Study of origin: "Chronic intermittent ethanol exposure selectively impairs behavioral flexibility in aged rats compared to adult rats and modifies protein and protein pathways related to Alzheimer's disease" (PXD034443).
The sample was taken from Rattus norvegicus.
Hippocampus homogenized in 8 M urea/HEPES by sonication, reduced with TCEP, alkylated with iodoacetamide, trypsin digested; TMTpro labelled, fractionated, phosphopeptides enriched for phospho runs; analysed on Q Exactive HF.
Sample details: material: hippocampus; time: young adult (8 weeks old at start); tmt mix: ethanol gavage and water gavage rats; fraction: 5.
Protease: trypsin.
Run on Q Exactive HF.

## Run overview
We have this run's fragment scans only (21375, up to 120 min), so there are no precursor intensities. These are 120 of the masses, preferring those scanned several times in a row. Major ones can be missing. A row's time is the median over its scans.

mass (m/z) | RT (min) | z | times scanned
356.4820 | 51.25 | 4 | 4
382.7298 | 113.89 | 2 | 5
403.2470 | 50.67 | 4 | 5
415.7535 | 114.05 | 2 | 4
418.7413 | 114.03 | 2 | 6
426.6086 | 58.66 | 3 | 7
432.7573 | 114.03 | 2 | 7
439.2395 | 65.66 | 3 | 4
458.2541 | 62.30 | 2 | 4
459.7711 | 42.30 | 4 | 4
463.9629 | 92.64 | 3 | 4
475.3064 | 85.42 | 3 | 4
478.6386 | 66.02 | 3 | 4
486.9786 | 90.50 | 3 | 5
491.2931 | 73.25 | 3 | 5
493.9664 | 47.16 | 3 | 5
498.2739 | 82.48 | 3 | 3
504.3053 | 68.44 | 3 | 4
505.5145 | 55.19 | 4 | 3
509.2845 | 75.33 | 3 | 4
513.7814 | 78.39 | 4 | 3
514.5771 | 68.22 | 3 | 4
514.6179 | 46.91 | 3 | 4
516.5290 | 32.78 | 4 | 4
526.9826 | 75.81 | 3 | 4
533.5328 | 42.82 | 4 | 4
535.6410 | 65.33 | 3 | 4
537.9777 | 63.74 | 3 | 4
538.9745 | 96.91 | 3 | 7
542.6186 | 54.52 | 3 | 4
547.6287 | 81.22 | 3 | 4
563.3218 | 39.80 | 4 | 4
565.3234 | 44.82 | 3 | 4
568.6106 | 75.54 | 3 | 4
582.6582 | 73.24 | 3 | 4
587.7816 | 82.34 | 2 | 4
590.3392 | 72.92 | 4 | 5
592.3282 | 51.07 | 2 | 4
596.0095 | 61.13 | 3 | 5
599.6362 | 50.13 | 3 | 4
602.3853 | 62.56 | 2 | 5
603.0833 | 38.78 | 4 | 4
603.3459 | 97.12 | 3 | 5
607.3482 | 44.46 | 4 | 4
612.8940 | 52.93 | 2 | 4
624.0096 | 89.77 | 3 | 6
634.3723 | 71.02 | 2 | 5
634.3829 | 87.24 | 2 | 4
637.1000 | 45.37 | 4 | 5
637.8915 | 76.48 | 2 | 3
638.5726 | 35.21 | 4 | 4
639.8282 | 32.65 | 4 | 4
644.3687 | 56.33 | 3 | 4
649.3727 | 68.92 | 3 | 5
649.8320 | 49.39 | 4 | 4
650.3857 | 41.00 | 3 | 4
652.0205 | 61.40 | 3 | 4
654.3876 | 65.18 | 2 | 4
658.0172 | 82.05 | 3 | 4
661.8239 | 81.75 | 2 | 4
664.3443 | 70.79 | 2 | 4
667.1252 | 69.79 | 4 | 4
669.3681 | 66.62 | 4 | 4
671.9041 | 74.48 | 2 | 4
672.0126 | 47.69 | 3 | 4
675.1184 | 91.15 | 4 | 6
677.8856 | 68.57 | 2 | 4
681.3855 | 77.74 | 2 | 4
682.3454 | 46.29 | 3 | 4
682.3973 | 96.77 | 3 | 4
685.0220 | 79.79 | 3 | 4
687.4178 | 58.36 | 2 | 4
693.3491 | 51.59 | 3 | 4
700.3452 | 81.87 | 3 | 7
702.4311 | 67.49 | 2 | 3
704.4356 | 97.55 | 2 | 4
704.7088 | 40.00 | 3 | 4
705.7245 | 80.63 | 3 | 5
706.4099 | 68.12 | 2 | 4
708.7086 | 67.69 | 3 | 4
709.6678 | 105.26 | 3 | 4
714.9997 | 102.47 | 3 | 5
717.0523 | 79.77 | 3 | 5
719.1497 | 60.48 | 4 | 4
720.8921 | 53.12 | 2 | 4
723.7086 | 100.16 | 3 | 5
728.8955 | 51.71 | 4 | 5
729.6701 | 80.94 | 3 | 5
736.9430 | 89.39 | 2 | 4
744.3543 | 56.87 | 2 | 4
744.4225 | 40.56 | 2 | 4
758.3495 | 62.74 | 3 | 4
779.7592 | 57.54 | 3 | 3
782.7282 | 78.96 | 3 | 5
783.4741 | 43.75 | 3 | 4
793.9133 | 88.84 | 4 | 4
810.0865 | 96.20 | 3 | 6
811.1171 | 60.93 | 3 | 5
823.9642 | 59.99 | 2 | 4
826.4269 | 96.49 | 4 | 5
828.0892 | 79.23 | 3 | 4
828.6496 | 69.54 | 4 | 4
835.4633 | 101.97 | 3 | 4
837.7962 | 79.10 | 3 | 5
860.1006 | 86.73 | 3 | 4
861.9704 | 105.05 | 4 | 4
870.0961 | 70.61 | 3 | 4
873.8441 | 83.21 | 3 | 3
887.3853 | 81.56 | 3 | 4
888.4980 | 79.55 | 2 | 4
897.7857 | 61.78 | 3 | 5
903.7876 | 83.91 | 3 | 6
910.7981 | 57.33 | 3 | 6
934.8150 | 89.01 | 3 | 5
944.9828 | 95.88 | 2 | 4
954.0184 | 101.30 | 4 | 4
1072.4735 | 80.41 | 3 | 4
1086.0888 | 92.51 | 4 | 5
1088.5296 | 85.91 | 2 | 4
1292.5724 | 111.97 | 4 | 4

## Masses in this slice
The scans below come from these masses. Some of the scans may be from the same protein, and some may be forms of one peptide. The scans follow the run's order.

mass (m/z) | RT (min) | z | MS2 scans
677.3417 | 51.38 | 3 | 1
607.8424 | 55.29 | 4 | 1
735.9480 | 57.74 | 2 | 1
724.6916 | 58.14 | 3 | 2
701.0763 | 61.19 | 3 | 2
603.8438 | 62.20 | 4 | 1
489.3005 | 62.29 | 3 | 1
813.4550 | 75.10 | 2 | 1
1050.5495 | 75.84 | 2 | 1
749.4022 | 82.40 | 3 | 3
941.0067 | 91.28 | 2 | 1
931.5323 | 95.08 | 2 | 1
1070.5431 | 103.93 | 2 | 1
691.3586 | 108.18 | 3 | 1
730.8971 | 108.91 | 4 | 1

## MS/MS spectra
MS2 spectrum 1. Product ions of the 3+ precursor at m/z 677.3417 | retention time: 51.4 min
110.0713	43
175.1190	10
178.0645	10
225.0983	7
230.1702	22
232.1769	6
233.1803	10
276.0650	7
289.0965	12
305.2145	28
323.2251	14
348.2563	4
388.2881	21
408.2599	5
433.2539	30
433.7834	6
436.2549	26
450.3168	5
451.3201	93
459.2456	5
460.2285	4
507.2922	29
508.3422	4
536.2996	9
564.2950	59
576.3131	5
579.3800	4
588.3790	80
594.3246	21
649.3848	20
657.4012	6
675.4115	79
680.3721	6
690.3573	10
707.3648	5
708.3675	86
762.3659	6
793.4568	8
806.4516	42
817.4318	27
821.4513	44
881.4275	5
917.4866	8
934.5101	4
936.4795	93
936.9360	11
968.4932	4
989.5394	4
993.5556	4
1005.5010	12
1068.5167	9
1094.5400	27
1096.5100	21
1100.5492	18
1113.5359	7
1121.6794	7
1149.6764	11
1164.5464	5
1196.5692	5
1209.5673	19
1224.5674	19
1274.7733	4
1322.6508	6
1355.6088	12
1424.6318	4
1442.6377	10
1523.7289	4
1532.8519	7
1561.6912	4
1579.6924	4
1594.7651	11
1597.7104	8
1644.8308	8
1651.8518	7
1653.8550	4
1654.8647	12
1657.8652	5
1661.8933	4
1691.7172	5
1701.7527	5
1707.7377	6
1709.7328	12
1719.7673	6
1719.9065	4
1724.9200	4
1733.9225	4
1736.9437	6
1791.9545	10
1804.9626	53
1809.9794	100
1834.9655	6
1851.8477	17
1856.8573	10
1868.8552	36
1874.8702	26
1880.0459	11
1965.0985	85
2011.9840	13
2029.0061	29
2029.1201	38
Fragment ions: y1 +K[TMTpro] = 451.3201, y2 +H = 588.3790, y3 +S = 675.4115, y4 +M = 806.4516, y5 +Q = 934.5101, y6 +C[Carbamidomethyl] = 1094.5400, y7 +D = 1209.5673, y8 +L = 1322.6508, y10 +SN = 1523.7289, y10^2+ = 762.3659, y11 +A = 1594.7651, b1 +[TMTpro]-M = 436.2549, b2 +A = 507.2922, b3 +S = 594.3246, b4 +N = 708.3675, b5 +L = 821.4513, b6 +D = 936.4795, b7 +C[Carbamidomethyl] = 1096.5100, b8 +Q = 1224.5674, b9 +M = 1355.6088, b10 +S = 1442.6377, b11 +H = 1579.6924, y3-H2O = 657.4012, y5-NH3 = 917.4866, y5-NH3^2+ = 459.2456, b3-H2O = 576.3131, b4-H2O = 690.3573, b10-H2O = 1424.6318, b11-H2O = 1561.6912, a1 = 408.2599, a4 = 680.3721, a5 = 793.4568, a7 = 1068.5167, a8 = 1196.5692, int. SH = 225.0983, int. DC[Carbamidomethyl] = 276.0650, int. C[Carbamidomethyl]Q = 289.0965, imm. H = 110.0713, whole tag = 305.2145
Peptide candidates: {"[TMTpro]-MASNLDC[Carbamidomethyl]QMSHK[TMTpro]": "near certain, 99%"}

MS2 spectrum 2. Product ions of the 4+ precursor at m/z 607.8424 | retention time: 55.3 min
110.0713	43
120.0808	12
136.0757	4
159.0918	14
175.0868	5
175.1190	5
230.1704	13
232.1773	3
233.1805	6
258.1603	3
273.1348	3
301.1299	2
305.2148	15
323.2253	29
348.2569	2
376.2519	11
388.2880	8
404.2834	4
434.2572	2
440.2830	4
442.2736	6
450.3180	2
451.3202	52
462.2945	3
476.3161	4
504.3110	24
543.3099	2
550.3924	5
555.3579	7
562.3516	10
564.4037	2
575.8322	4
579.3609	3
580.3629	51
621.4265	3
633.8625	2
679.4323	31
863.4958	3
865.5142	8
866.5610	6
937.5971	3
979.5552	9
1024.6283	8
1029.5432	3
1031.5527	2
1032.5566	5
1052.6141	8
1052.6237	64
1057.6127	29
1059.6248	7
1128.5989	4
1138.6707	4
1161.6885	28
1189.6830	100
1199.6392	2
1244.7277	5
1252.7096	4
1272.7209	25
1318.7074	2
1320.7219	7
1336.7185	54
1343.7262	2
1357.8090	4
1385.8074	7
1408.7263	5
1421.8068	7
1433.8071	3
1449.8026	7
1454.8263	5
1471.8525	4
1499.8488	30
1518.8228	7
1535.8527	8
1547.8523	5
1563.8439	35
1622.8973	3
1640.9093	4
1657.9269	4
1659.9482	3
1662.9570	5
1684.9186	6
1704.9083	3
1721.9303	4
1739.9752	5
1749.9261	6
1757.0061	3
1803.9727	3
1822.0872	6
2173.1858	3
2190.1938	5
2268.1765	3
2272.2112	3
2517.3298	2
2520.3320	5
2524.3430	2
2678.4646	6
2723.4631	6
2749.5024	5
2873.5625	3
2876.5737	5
Fragment ions: y1 +K[TMTpro] = 451.3202, y2 +E = 580.3629, y3 +V = 679.4323, y4 +W = 865.5142, y5 +N = 979.5552, b2 +[TMTpro]-K[TMTpro]E = 866.5610, b3^2+ +G = 462.2945, b4 +E = 1052.6237, b5 +H = 1189.6830, b6 +M[Oxidation] = 1336.7185, b7 +I = 1449.8026, b8 +N = 1563.8439, b9 +W = 1749.9261, y2-H2O = 562.3516, b6-CH4SO = 1272.7209, b6-H2O = 1318.7074, b7-CH4SO = 1385.8074, b8-CH4SO = 1499.8488, a4 = 1024.6283, a5 = 1161.6885, a7 = 1421.8068, a8 = 1535.8527, a9 = 1721.9303, int. NW-CO = 273.1348, int. NW = 301.1299, imm. H = 110.0713, imm. W = 159.0918, whole tag = 305.2148
Peptide candidates: {"[TMTpro]-K[TMTpro]EGEHM[Oxidation]INWVEK[TMTpro]": "near certain, 99%"}

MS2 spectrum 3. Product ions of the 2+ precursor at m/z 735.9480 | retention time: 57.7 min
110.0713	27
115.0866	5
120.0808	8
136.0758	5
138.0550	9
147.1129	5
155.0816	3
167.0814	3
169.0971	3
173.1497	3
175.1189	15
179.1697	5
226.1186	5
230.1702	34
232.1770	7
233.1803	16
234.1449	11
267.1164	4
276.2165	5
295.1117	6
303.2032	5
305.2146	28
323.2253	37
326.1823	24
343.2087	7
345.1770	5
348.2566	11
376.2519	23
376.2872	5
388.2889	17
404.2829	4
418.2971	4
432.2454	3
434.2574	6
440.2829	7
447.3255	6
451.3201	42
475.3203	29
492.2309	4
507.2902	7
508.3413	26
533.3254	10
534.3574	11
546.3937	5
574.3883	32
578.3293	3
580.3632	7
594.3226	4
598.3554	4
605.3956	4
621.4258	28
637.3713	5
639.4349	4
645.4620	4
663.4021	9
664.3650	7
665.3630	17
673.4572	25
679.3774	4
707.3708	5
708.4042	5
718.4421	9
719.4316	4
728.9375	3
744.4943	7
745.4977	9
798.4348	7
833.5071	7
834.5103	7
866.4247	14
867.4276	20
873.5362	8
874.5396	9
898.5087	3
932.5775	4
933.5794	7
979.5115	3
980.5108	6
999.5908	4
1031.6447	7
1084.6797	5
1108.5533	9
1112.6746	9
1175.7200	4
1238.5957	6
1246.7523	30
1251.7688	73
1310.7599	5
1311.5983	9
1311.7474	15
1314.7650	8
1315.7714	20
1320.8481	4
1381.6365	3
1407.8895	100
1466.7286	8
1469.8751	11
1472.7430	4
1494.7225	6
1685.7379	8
Fragment ions: y1 +K[TMTpro] = 451.3201, y2 +M[Oxidation] = 598.3554, y4 +AE = 798.4348, b1 +[TMTpro]-A = 376.2519, b2 +V = 475.3203, b3 +V = 574.3883, b4 +V = 673.4572, b5 +A = 744.4943, b6 +E = 873.5362, y2-CH4SO = 534.3574, y3-CH4SO = 663.4021, y5-CH4SO = 833.5071, y6-CH4SO = 932.5775, y7-CH4SO = 1031.6447, a1 = 348.2566, a2 = 447.3255, a3 = 546.3937, a4 = 645.4620, whole tag = 305.2146
Peptide candidates: {"[TMTpro]-AVVVAEM[Oxidation]K[TMTpro]": "near certain, 99%"}

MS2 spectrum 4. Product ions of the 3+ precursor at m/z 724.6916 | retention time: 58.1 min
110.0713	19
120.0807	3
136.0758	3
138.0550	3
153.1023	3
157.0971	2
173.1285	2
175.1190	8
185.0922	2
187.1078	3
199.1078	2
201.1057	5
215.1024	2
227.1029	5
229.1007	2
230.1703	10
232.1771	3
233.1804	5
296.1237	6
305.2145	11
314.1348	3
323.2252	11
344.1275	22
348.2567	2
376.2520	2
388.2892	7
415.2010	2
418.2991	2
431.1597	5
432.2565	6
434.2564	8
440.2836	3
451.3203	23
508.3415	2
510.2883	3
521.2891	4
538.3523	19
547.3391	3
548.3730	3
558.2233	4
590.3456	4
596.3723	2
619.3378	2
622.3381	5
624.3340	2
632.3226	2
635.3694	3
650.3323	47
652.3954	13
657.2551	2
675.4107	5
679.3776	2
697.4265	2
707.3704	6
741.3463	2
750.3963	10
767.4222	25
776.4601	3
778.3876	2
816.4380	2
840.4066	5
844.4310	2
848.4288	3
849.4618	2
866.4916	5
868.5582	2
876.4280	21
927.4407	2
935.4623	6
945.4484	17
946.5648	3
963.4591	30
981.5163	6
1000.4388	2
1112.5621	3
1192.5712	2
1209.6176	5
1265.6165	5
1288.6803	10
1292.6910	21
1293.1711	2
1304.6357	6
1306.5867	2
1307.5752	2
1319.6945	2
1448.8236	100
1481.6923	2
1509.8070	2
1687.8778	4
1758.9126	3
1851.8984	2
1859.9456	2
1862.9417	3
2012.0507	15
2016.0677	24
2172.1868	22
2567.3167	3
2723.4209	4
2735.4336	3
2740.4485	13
Fragment ions: y1 +K[TMTpro] = 451.3203, y2 +S = 538.3523, y3 +N = 652.3954, y4 +D = 767.4222, y5 +V = 866.4916, y6 +D = 981.5163, y7 +M = 1112.5621, y8 +P = 1209.6176, b1 +[TMTpro]-E = 434.2564, b2 +S = 521.2891, b3 +E = 650.3323, b5 +PE = 876.4280, b6 +S = 963.4591, b9 +PMD = 1306.5867, y3-NH3 = 635.3694, y4-NH3 = 750.3963, y5-NH3 = 849.4618, b3-H2O = 632.3226, b6-H2O = 945.4484, a3 = 622.3381, a5 = 848.4288, a6 = 935.4623, int. SEP-H2O = 296.1237, int. SEP = 314.1348, int. PMD = 344.1275, int. SPMD = 431.1597, int. PMDVD = 558.2233, int. PESPMD = 657.2551, whole tag = 305.2145
Peptide candidates: {"[TMTpro]-ESEPESPMDVDNSK[TMTpro]": "near certain, 99%"}

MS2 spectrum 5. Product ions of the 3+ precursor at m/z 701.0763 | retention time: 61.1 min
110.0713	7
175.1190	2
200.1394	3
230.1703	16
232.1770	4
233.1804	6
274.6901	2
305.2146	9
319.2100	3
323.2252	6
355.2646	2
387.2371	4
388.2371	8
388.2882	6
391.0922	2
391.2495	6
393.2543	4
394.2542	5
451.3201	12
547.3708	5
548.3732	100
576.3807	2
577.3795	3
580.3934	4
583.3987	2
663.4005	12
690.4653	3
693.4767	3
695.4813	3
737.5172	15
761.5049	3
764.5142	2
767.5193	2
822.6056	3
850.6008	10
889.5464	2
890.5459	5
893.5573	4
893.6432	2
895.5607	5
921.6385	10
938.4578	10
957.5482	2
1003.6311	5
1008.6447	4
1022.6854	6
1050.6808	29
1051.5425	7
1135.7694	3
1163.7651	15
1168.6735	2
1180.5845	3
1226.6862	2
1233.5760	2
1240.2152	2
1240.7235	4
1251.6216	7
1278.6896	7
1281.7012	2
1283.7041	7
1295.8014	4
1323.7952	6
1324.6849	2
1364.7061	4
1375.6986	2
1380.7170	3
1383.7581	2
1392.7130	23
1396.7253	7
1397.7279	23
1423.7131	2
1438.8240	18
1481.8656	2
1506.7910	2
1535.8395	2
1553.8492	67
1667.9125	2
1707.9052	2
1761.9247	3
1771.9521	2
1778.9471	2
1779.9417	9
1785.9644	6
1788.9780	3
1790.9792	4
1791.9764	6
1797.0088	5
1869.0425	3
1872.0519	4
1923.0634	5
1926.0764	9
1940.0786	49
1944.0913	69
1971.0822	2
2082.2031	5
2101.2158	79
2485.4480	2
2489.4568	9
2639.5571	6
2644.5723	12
Fragment ions: y1 +K[TMTpro] = 451.3201, y2 +P = 548.3732, y2^2+ = 274.6901, y3 +D = 663.4005, y5 +C[Carbamidomethyl]D = 938.4578, y6 +L = 1051.5425, y7 +E = 1180.5845, y8 +A = 1251.6216, y9 +I = 1364.7061, b1 +[TMTpro]-K[TMTpro] = 737.5172, b2 +I = 850.6008, b3 +A = 921.6385, b4 +E = 1050.6808, b5 +L = 1163.7651, b6 +C[Carbamidomethyl] = 1323.7952, b7 +D = 1438.8240, b8 +D = 1553.8492, b8-H2O = 1535.8395, a2 = 822.6056, a3 = 893.6432, a4 = 1022.6854, a5 = 1135.7694, a6 = 1295.8014, prec = 2101.2158, int. C[Carbamidomethyl]DD = 391.0922, whole tag = 305.2146
Peptide candidates: {"[TMTpro]-K[TMTpro]IAELC[Carbamidomethyl]DDPK[TMTpro]": "near certain, 99%"}

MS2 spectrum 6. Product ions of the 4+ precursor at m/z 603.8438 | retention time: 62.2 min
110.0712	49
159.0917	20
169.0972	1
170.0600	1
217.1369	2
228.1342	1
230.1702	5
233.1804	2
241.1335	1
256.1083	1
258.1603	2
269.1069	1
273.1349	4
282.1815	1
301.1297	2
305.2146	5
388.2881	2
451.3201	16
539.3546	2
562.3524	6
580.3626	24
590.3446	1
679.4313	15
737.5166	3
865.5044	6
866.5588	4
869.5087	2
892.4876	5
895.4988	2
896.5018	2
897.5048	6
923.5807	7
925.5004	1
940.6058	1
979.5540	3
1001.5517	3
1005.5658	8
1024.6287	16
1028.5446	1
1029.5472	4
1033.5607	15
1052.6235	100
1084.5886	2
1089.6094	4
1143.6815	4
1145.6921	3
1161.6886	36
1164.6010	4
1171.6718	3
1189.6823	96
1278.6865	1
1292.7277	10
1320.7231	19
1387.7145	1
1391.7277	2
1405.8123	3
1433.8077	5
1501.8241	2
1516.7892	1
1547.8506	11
Against scan 2, this peptide measures about 15.99 Da lighter. The peaks in common include scan 2's b2, b4, b5, y1, y2, y3, y4 and y5. Shifted by that mass: that scan's b6 to 1320.7231, b7 to 1433.8077, b8 to 1547.8506.
Fragment ions: y1 +K[TMTpro] = 451.3201, y2 +E = 580.3626, y3 +V = 679.4313, y4 +W = 865.5044, y5 +N = 979.5540, b1 +[TMTpro]-K[TMTpro] = 737.5166, b2 +E = 866.5588, b3 +G = 923.5807, b4 +E = 1052.6235, b5 +H = 1189.6823, b6 +M = 1320.7231, b7 +I = 1433.8077, b8 +N = 1547.8506, y2-H2O = 562.3524, b5-H2O = 1171.6718, a4 = 1024.6287, a5 = 1161.6886, a6 = 1292.7277, a7 = 1405.8123, int. IN = 228.1342, int. HM = 269.1069, int. NW-CO = 273.1349, int. NW = 301.1297, imm. H = 110.0712, imm. W = 159.0917, whole tag = 305.2146
Peptide candidates: {"[TMTpro]-K[TMTpro]EGEHMINWVEK[TMTpro]": "near certain, 99%"}

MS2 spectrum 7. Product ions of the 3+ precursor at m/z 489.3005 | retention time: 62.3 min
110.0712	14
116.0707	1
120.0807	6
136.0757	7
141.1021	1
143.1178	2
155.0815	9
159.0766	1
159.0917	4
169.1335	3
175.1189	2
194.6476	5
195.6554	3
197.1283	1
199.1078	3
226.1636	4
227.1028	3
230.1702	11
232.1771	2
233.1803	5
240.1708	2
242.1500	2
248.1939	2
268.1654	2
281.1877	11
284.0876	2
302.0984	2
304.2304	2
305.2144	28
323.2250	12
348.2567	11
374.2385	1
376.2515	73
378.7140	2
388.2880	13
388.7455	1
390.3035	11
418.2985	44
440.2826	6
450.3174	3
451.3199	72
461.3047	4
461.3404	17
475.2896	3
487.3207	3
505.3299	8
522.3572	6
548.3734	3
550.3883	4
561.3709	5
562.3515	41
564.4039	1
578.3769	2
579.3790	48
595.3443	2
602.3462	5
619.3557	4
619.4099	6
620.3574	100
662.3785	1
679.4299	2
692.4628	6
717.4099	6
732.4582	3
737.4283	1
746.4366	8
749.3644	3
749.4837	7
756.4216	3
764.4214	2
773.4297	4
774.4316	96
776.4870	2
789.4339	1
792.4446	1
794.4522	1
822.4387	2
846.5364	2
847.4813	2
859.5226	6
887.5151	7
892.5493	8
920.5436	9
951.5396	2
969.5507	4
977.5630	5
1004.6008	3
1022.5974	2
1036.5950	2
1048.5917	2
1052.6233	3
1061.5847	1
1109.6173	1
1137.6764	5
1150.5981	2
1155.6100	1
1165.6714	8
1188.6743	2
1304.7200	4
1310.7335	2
Fragment ions: y1 +K[TMTpro] = 451.3199, y1^2+ = 226.1636, y2 +Q = 579.3790, y3 +L = 692.4628, y4 +G = 749.4837, y5 +P = 846.5364, y7 +SD = 1048.5917, b1 +[TMTpro]-I = 418.2985, b2 +S = 505.3299, b3 +D = 620.3574, b4 +P = 717.4099, b5 +G = 774.4316, b6 +L = 887.5151, y2-H2O = 561.3709, y2-NH3 = 562.3515, y4-NH3 = 732.4582, b2-H2O = 487.3207, b3-H2O = 602.3462, b5-H2O = 756.4216, a1 = 390.3035, a5 = 746.4366, a6 = 859.5226, int. PG = 155.0815, int. LQ = 242.1500, int. PGL = 268.1654, whole tag = 305.2144
Peptide candidates: {"[TMTpro]-ISDPGLQK[TMTpro]": "near certain, 99%"}

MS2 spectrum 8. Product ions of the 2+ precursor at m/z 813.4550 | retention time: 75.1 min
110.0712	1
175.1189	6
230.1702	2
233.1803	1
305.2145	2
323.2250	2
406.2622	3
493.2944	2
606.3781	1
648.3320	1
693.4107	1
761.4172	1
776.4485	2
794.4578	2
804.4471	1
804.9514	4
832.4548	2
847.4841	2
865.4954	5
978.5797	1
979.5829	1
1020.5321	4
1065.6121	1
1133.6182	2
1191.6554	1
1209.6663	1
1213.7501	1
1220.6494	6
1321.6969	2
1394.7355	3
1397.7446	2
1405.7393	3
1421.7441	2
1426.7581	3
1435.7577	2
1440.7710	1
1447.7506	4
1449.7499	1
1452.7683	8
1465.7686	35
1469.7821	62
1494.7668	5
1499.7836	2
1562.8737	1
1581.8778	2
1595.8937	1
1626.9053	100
Fragment ions: y1 +R = 175.1189, y6 = 648.3320, y7 +L = 761.4172, y8 +A = 832.4548, y10 +ST = 1020.5321, y11 +L = 1133.6182, y12 +S = 1220.6494, b1 +[TMTpro]-T = 406.2622, b2 +S = 493.2944, b3 +L = 606.3781, b4 +S = 693.4107, b5 +T = 794.4578, b6 +A = 865.4954, b7 +L = 978.5797, b8 +S = 1065.6121, b10 +SG = 1209.6663, b5-H2O = 776.4485, b6-H2O = 847.4841, b10-H2O = 1191.6554, prec-H2O^2+ = 804.4471, whole tag = 305.2145, b7 isotope = 979.5829
Peptide candidates: {"[TMTpro]-TSLSTALSSGLER": "near certain, 99%"}

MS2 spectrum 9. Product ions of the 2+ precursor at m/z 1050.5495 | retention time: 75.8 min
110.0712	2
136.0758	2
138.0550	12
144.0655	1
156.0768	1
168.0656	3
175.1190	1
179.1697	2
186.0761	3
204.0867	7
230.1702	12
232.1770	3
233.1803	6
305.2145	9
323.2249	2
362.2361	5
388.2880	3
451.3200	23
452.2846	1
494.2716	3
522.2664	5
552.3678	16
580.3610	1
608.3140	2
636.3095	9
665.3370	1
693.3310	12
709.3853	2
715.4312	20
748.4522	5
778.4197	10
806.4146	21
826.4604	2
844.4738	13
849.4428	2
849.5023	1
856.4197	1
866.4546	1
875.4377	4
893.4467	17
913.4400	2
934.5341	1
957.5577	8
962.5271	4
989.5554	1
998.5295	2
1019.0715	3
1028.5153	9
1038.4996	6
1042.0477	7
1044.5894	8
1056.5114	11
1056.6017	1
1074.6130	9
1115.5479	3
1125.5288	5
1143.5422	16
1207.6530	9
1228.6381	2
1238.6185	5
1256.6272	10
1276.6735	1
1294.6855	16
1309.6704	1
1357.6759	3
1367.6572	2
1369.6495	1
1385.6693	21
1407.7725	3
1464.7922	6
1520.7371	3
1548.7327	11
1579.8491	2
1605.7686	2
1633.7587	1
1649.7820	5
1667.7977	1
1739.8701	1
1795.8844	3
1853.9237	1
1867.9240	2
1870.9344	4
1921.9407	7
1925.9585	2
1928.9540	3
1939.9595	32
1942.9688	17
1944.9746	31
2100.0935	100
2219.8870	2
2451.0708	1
Fragment ions: y1 +K[TMTpro] = 451.3200, y2 +T = 552.3678, y3 +Y = 715.4312, y4 +E = 844.4738, y5 +L = 957.5577, y6 +S = 1044.5894, y7 +Y = 1207.6530, y8 +S = 1294.6855, y9 +L = 1407.7725, y10 +G = 1464.7922, b1 +[TMTpro]-G = 362.2361, b2 +C[Carbamidomethyl] = 522.2664, b3 +N = 636.3095, b4 +G = 693.3310, b5 +L = 806.4146, b6 +S = 893.4467, b7 +Y = 1056.5114, b8 +S = 1143.5422, b9 +L = 1256.6272, b10 +E = 1385.6693, b11 +Y = 1548.7327, b12 +T = 1649.7820, y4-H2O = 826.4604, y8-H2O = 1276.6735, b6-H2O = 875.4377, b7-H2O = 1038.4996, b8-H2O = 1125.5288, b9-H2O = 1238.6185, b10-H2O = 1367.6572, a2 = 494.2716, a3 = 608.3140, a4 = 665.3370, a5 = 778.4197, a7 = 1028.5153, a8 = 1115.5479, a9 = 1228.6381, a10 = 1357.6759, a11 = 1520.7371, prec = 2100.0935, imm. Y = 136.0758, whole tag = 305.2145
Peptide candidates: {"[TMTpro]-GC[Carbamidomethyl]NGLSYSLEYTK[TMTpro]": "near certain, 99%"}

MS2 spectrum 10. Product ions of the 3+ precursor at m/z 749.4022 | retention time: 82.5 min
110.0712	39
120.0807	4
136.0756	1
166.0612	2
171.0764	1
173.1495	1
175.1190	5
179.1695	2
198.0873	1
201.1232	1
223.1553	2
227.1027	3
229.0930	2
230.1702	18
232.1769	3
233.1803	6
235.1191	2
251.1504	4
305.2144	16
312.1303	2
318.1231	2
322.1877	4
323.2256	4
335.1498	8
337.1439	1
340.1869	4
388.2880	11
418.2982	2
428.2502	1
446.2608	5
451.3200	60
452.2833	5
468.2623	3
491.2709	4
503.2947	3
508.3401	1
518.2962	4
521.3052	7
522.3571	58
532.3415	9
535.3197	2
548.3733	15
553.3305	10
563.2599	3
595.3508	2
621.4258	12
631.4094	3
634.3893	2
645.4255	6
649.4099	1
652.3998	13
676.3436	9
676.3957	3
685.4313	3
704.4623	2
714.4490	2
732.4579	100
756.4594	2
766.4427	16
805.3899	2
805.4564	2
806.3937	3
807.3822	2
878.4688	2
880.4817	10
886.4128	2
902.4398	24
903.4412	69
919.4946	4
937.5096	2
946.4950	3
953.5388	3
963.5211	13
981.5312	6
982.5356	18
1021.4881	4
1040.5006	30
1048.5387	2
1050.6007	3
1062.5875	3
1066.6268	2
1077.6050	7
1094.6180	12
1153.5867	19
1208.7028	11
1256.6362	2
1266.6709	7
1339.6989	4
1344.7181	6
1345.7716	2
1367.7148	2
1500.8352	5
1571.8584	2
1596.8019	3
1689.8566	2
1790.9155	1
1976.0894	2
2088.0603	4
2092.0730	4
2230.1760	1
Fragment ions: y1 +R = 175.1190, y2 +C[Carbamidomethyl] = 335.1498, y4 +VE = 563.2599, y5 +I = 676.3436, y6 +E = 805.3899, y7 +P = 902.4398, b1 +[TMTpro]-F = 452.2833, b2 +T = 553.3305, b3 +V = 652.3998, b4 +N = 766.4427, b5 +N = 880.4817, b6 +T = 981.5312, b7 +I = 1094.6180, y2-NH3 = 318.1231, y8-H2O = 1021.4881, b2-H2O = 535.3197, b3-H2O = 634.3893, b6-H2O = 963.5211, a6 = 953.5388, a7 = 1066.6268, int. PEI = 340.1869, imm. H = 110.0712, imm. F = 120.0807, whole tag = 305.2144
Peptide candidates: {"[TMTpro]-FTVNNTILHPEIVEC[Carbamidomethyl]R": "near certain, 99%"}

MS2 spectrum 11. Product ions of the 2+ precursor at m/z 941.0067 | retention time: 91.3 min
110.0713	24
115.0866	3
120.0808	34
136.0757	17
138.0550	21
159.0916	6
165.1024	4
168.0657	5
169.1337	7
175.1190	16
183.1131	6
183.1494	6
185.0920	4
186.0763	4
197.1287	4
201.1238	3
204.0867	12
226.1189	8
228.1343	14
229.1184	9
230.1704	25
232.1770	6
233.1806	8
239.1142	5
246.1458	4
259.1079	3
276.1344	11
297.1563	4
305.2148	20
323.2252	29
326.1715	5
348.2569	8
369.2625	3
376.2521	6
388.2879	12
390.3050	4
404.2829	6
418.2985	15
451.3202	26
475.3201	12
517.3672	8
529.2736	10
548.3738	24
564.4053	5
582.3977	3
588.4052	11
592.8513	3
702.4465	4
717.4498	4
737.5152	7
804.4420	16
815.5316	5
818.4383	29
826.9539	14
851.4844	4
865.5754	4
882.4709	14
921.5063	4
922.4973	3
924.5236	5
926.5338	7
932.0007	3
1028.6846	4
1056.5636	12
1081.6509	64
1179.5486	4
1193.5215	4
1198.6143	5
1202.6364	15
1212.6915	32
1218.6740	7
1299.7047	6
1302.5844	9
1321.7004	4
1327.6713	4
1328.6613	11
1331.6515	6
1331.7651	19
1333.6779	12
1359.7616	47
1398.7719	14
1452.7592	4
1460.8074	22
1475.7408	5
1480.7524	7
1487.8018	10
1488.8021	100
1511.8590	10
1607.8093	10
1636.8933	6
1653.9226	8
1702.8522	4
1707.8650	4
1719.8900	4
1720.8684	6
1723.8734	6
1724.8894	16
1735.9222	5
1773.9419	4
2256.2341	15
Fragment ions: y2 +QV = 246.1458, b1 +[TMTpro]-K[TMTpro] = 737.5152, b2 +Q = 865.5754, b4 +TD = 1081.6509, b5 +M = 1212.6915, b6 +F = 1359.7616, b7 +E = 1488.8021, b8^2+ +F = 818.4383, b9^2+ +Q = 882.4709, y2-H2O = 228.1343, y2-NH3 = 229.1184, a6 = 1331.7651, a7 = 1460.8074, prec-H2O^2+ = 932.0007, imm. F = 120.0808, whole tag = 305.2148
Peptide candidates: {"[TMTpro]-K[TMTpro]QTDMFEFQV": "very likely, 95%"}

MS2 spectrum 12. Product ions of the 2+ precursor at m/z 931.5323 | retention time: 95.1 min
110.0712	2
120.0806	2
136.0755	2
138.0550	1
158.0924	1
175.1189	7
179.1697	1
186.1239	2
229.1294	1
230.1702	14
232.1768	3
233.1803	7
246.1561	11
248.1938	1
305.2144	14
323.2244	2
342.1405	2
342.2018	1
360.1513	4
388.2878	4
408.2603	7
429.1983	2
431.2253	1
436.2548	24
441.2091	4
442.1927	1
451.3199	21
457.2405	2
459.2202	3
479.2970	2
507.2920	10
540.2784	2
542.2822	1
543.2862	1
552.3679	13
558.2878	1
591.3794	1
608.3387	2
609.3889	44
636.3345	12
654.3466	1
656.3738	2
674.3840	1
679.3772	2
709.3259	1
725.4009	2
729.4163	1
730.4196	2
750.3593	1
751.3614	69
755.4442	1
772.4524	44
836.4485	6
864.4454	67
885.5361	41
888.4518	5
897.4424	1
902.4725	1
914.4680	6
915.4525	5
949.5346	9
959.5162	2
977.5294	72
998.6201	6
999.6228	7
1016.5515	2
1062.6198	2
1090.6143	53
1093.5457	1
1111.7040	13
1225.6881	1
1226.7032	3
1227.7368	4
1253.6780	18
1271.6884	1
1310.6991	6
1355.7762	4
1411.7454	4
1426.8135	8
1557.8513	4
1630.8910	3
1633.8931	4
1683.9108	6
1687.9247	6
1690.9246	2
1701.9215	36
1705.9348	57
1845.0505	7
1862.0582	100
Fragment ions: y1 +K[TMTpro] = 451.3199, y2 +T = 552.3679, y3 +G = 609.3889, y4 +Y = 772.4524, y5 +L = 885.5361, y6 +I = 998.6201, y7 +L = 1111.7040, y9 +ED = 1355.7762, y10 +A = 1426.8135, b1 +[TMTpro]-M = 436.2548, b2 +A = 507.2920, b3 +E = 636.3345, b4 +D = 751.3614, b5 +L = 864.4454, b6 +I = 977.5294, b7 +L = 1090.6143, b8 +Y = 1253.6780, b9 +G = 1310.6991, b10 +T = 1411.7454, y3-H2O = 591.3794, b6-H2O = 959.5162, a1 = 408.2603, a2 = 479.2970, a3 = 608.3387, a5 = 836.4485, a6 = 949.5346, a7 = 1062.6198, a8 = 1225.6881, prec = 1862.0582, int. DLI = 342.2018, int. AEDL = 429.1983, imm. Y = 136.0755, whole tag = 305.2144, y6 isotope = 999.6228
Peptide candidates: {"[TMTpro]-MAEDLILYGTK[TMTpro]": "near certain, 99%"}

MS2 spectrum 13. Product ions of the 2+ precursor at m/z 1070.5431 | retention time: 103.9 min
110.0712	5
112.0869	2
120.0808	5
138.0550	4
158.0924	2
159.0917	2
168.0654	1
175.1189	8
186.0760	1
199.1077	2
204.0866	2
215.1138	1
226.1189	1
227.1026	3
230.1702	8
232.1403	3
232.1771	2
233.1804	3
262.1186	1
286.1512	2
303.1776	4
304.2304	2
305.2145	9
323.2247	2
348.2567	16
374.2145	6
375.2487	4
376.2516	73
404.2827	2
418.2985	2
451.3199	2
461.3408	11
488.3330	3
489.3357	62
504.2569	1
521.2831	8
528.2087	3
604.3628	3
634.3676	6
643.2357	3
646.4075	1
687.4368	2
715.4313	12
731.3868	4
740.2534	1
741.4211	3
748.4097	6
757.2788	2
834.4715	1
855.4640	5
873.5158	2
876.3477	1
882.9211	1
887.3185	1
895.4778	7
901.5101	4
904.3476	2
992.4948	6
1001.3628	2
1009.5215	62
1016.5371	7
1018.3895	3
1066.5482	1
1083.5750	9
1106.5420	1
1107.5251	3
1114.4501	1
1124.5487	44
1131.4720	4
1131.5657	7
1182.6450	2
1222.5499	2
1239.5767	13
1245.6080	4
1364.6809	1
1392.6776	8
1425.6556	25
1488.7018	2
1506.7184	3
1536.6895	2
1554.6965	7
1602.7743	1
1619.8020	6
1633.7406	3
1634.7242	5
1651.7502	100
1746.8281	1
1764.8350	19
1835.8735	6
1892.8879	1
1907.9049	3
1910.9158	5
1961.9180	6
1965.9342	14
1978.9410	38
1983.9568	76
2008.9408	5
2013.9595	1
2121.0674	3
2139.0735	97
Fragment ions: y1 +R = 175.1189, y2 +G = 232.1403, y3 +A = 303.1776, y4 +A = 374.2145, y5 +F = 521.2831, y6 +I = 634.3676, y7 +N = 748.4097, y8 +F = 895.4778, y9 +N = 1009.5215, y10 +D = 1124.5487, y11 +D = 1239.5767, y12 +W = 1425.6556, y13 +E = 1554.6965, y14 +P = 1651.7502, y15 +L = 1764.8350, y15^2+ = 882.9211, b1 +[TMTpro]-A = 376.2516, b2 +L = 489.3357, b4 +PE = 715.4313, b5 +W = 901.5101, b6 +D = 1016.5371, b7 +D = 1131.5657, b8 +N = 1245.6080, b9 +F = 1392.6776, b10 +N = 1506.7184, b11 +I = 1619.8020, y1-NH3 = 158.0924, y2-NH3 = 215.1138, y3-NH3 = 286.1512, y5-NH3 = 504.2569, y7-NH3 = 731.3868, y9-NH3 = 992.4948, y10-H2O = 1106.5420, y10-NH3 = 1107.5251, y11-NH3 = 1222.5499, y13-H2O = 1536.6895, y14-H2O = 1633.7406, y14-NH3 = 1634.7242, y15-H2O = 1746.8281, b10-H2O = 1488.7018, b11-NH3 = 1602.7743, a1 = 348.2567, a2 = 461.3408, a4 = 687.4368, a5 = 873.5158, a9 = 1364.6809, int. PE-CO = 199.1077, int. PE = 227.1026, int. NF = 262.1186, int. PEWD = 528.2087, int. PEWDD = 643.2357, int. PEWDDN = 757.2788, imm. R-NH3 = 112.0869, imm. F = 120.0808, imm. W = 159.0917, whole tag = 305.2145
Peptide candidates: {"[TMTpro]-ALPEWDDNFNIFAAGR": "near certain, 99%"}

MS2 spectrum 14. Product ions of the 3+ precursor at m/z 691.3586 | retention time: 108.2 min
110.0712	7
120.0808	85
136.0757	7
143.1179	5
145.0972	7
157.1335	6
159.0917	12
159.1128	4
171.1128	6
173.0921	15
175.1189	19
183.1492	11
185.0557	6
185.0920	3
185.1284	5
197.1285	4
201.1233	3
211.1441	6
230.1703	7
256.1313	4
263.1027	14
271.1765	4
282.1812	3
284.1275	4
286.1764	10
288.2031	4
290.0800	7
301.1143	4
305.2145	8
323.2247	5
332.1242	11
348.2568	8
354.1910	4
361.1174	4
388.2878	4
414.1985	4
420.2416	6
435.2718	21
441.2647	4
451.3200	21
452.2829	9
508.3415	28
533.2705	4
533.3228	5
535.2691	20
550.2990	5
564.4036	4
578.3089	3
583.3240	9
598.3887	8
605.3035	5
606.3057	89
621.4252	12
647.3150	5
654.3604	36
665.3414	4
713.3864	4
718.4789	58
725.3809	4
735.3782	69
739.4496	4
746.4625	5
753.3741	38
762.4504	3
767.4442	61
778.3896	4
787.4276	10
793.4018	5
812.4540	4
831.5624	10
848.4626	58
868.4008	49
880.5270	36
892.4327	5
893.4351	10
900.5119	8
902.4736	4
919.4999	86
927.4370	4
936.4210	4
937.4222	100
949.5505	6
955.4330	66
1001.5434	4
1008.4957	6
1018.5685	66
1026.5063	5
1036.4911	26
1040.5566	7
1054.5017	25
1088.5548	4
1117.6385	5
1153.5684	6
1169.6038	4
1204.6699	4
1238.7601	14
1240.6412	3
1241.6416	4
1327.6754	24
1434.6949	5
Fragment ions: y1 +R = 175.1189, y2 +L = 288.2031, y3 +F = 435.2718, y4 +D = 550.2990, y6 +AN = 735.3782, y7 +L = 848.4626, y8 +A = 919.4999, y9 +V = 1018.5685, y10 +V = 1117.6385, y11 +S = 1204.6699, b1 +[TMTpro]-D = 420.2416, b2 +D = 535.2691, b3 +A = 606.3057, b4 +F = 753.3741, b5 +D = 868.4008, b6 +S = 955.4330, b7 +V = 1054.5017, b8 +V = 1153.5684, y2-NH3 = 271.1765, y4-NH3 = 533.2705, y5-NH3 = 647.3150, y8-NH3 = 902.4736, y9-NH3 = 1001.5434, b6-H2O = 937.4222, b7-H2O = 1036.4911, a3 = 578.3089, a4 = 725.3809, a6 = 927.4370, a7 = 1026.5063, int. VA-CO = 143.1179, int. AL-CO = 157.1335, int. VA = 171.1128, int. AL = 185.1284, int. FD = 263.1027, int. SVV = 286.1764, int. AND = 301.1143, int. LAND = 414.1985, imm. F = 120.0808, whole tag = 305.2145
Peptide candidates: {"[TMTpro]-DDAFDSVVALANDFLR": "near certain, 99%"}

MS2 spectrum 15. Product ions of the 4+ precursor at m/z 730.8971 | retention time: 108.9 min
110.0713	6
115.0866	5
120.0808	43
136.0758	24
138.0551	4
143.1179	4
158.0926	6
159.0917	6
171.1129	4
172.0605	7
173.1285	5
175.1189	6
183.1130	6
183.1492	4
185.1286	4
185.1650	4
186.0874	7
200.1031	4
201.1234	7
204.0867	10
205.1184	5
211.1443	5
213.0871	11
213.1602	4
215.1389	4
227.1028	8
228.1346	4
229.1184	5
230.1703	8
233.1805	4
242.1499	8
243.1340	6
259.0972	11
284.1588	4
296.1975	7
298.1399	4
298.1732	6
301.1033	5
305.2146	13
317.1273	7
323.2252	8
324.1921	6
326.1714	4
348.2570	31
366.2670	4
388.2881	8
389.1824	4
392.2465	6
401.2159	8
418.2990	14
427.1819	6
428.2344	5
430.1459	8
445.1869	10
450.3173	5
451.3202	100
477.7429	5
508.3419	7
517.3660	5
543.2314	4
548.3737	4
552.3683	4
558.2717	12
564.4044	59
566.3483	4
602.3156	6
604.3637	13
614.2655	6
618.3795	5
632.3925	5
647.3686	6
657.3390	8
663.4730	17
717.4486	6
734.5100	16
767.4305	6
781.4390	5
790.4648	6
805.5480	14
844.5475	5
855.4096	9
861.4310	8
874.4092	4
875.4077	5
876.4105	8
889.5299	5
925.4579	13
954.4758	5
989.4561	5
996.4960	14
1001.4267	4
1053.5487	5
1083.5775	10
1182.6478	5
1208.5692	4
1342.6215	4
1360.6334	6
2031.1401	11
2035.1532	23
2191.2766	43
Fragment ions: y1 +K[TMTpro] = 451.3202, y2 +L = 564.4044, y3 +V = 663.4730, y4 +A = 734.5100, y5 +A = 805.5480, b2 +NA = 186.0874, b3 +M = 317.1273, b4 +Q = 445.1869, b5 +I = 558.2717, b6 +V = 657.3390, b8 +GF = 861.4310, b13 = 1360.6334, b13-H2O = 1342.6215, a2 = 158.0926, int. VAA = 242.1499, int. PEA = 298.1399, int. PEAE = 427.1819, imm. F = 120.0808, whole tag = 305.2146
Peptide candidates: {"NAMQIVGFSDPEAESVLEVVAAVLK[TMTpro]": "near certain, 99%"}

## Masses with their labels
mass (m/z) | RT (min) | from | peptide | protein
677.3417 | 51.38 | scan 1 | [TMTpro]-MASNLDC[Carbamidomethyl]QMSHK[TMTpro] | RIKEN cDNA D430041D05 gene like (A0A8I6GJS5)
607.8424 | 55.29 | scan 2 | [TMTpro]-K[TMTpro]EGEHM[Oxidation]INWVEK[TMTpro] | Atp5pb
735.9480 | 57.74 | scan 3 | [TMTpro]-AVVVAEM[Oxidation]K[TMTpro] | Asl
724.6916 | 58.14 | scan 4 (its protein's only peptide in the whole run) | [TMTpro]-ESEPESPMDVDNSK[TMTpro] | Parg (rests on one peptide)
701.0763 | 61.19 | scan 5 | [TMTpro]-K[TMTpro]IAELC[Carbamidomethyl]DDPK[TMTpro] | Vcl
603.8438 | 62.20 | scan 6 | [TMTpro]-K[TMTpro]EGEHMINWVEK[TMTpro] | Atp5pb
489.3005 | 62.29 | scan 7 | [TMTpro]-ISDPGLQK[TMTpro] | Vcl
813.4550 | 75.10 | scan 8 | [TMTpro]-TSLSTALSSGLER | Rab11fip5
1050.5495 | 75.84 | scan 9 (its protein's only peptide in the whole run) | [TMTpro]-GC[Carbamidomethyl]NGLSYSLEYTK[TMTpro] | Isca1 (rests on one peptide)
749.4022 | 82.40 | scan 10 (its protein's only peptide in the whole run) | [TMTpro]-FTVNNTILHPEIVEC[Carbamidomethyl]R | Pepd (rests on one peptide)
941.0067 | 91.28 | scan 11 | [TMTpro]-K[TMTpro]QTDMFEFQV | RIKEN cDNA D430041D05 gene like (A0A8I6GJS5)
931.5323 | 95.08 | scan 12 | [TMTpro]-MAEDLILYGTK[TMTpro] | Asl
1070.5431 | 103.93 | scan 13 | [TMTpro]-ALPEWDDNFNIFAAGR | Rab11fip5
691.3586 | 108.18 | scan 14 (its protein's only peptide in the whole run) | [TMTpro]-DDAFDSVVALANDFLR | Cpt1c (rests on one peptide)
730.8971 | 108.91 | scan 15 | NAMQIVGFSDPEAESVLEVVAAVLK[TMTpro] | Myo1b

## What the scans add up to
- Scans 1 and 11: 2 peptides of RIKEN cDNA D430041D05 gene like (G2, A0A8I6GJS5). These scans cover residues 1114-1125 and 2139-2148 of its 2148 residues.
- Scans 3 and 12: 2 peptides of Argininosuccinate lyase (Asl, P20673). These scans cover residues 256-266 and 394-401 of its 461 residues.
- Scans 5 and 7: 2 peptides of Vinculin (Vcl, P85972). These scans cover residues 417-426 and 808-815 of its 1066 residues.
- Scans 8 and 13: 2 peptides of Rab11 family-interacting protein 5 (Rab11fip5, A0A0G2K1W1). These scans cover residues 635-650 and 1210-1222 of its 1317 residues.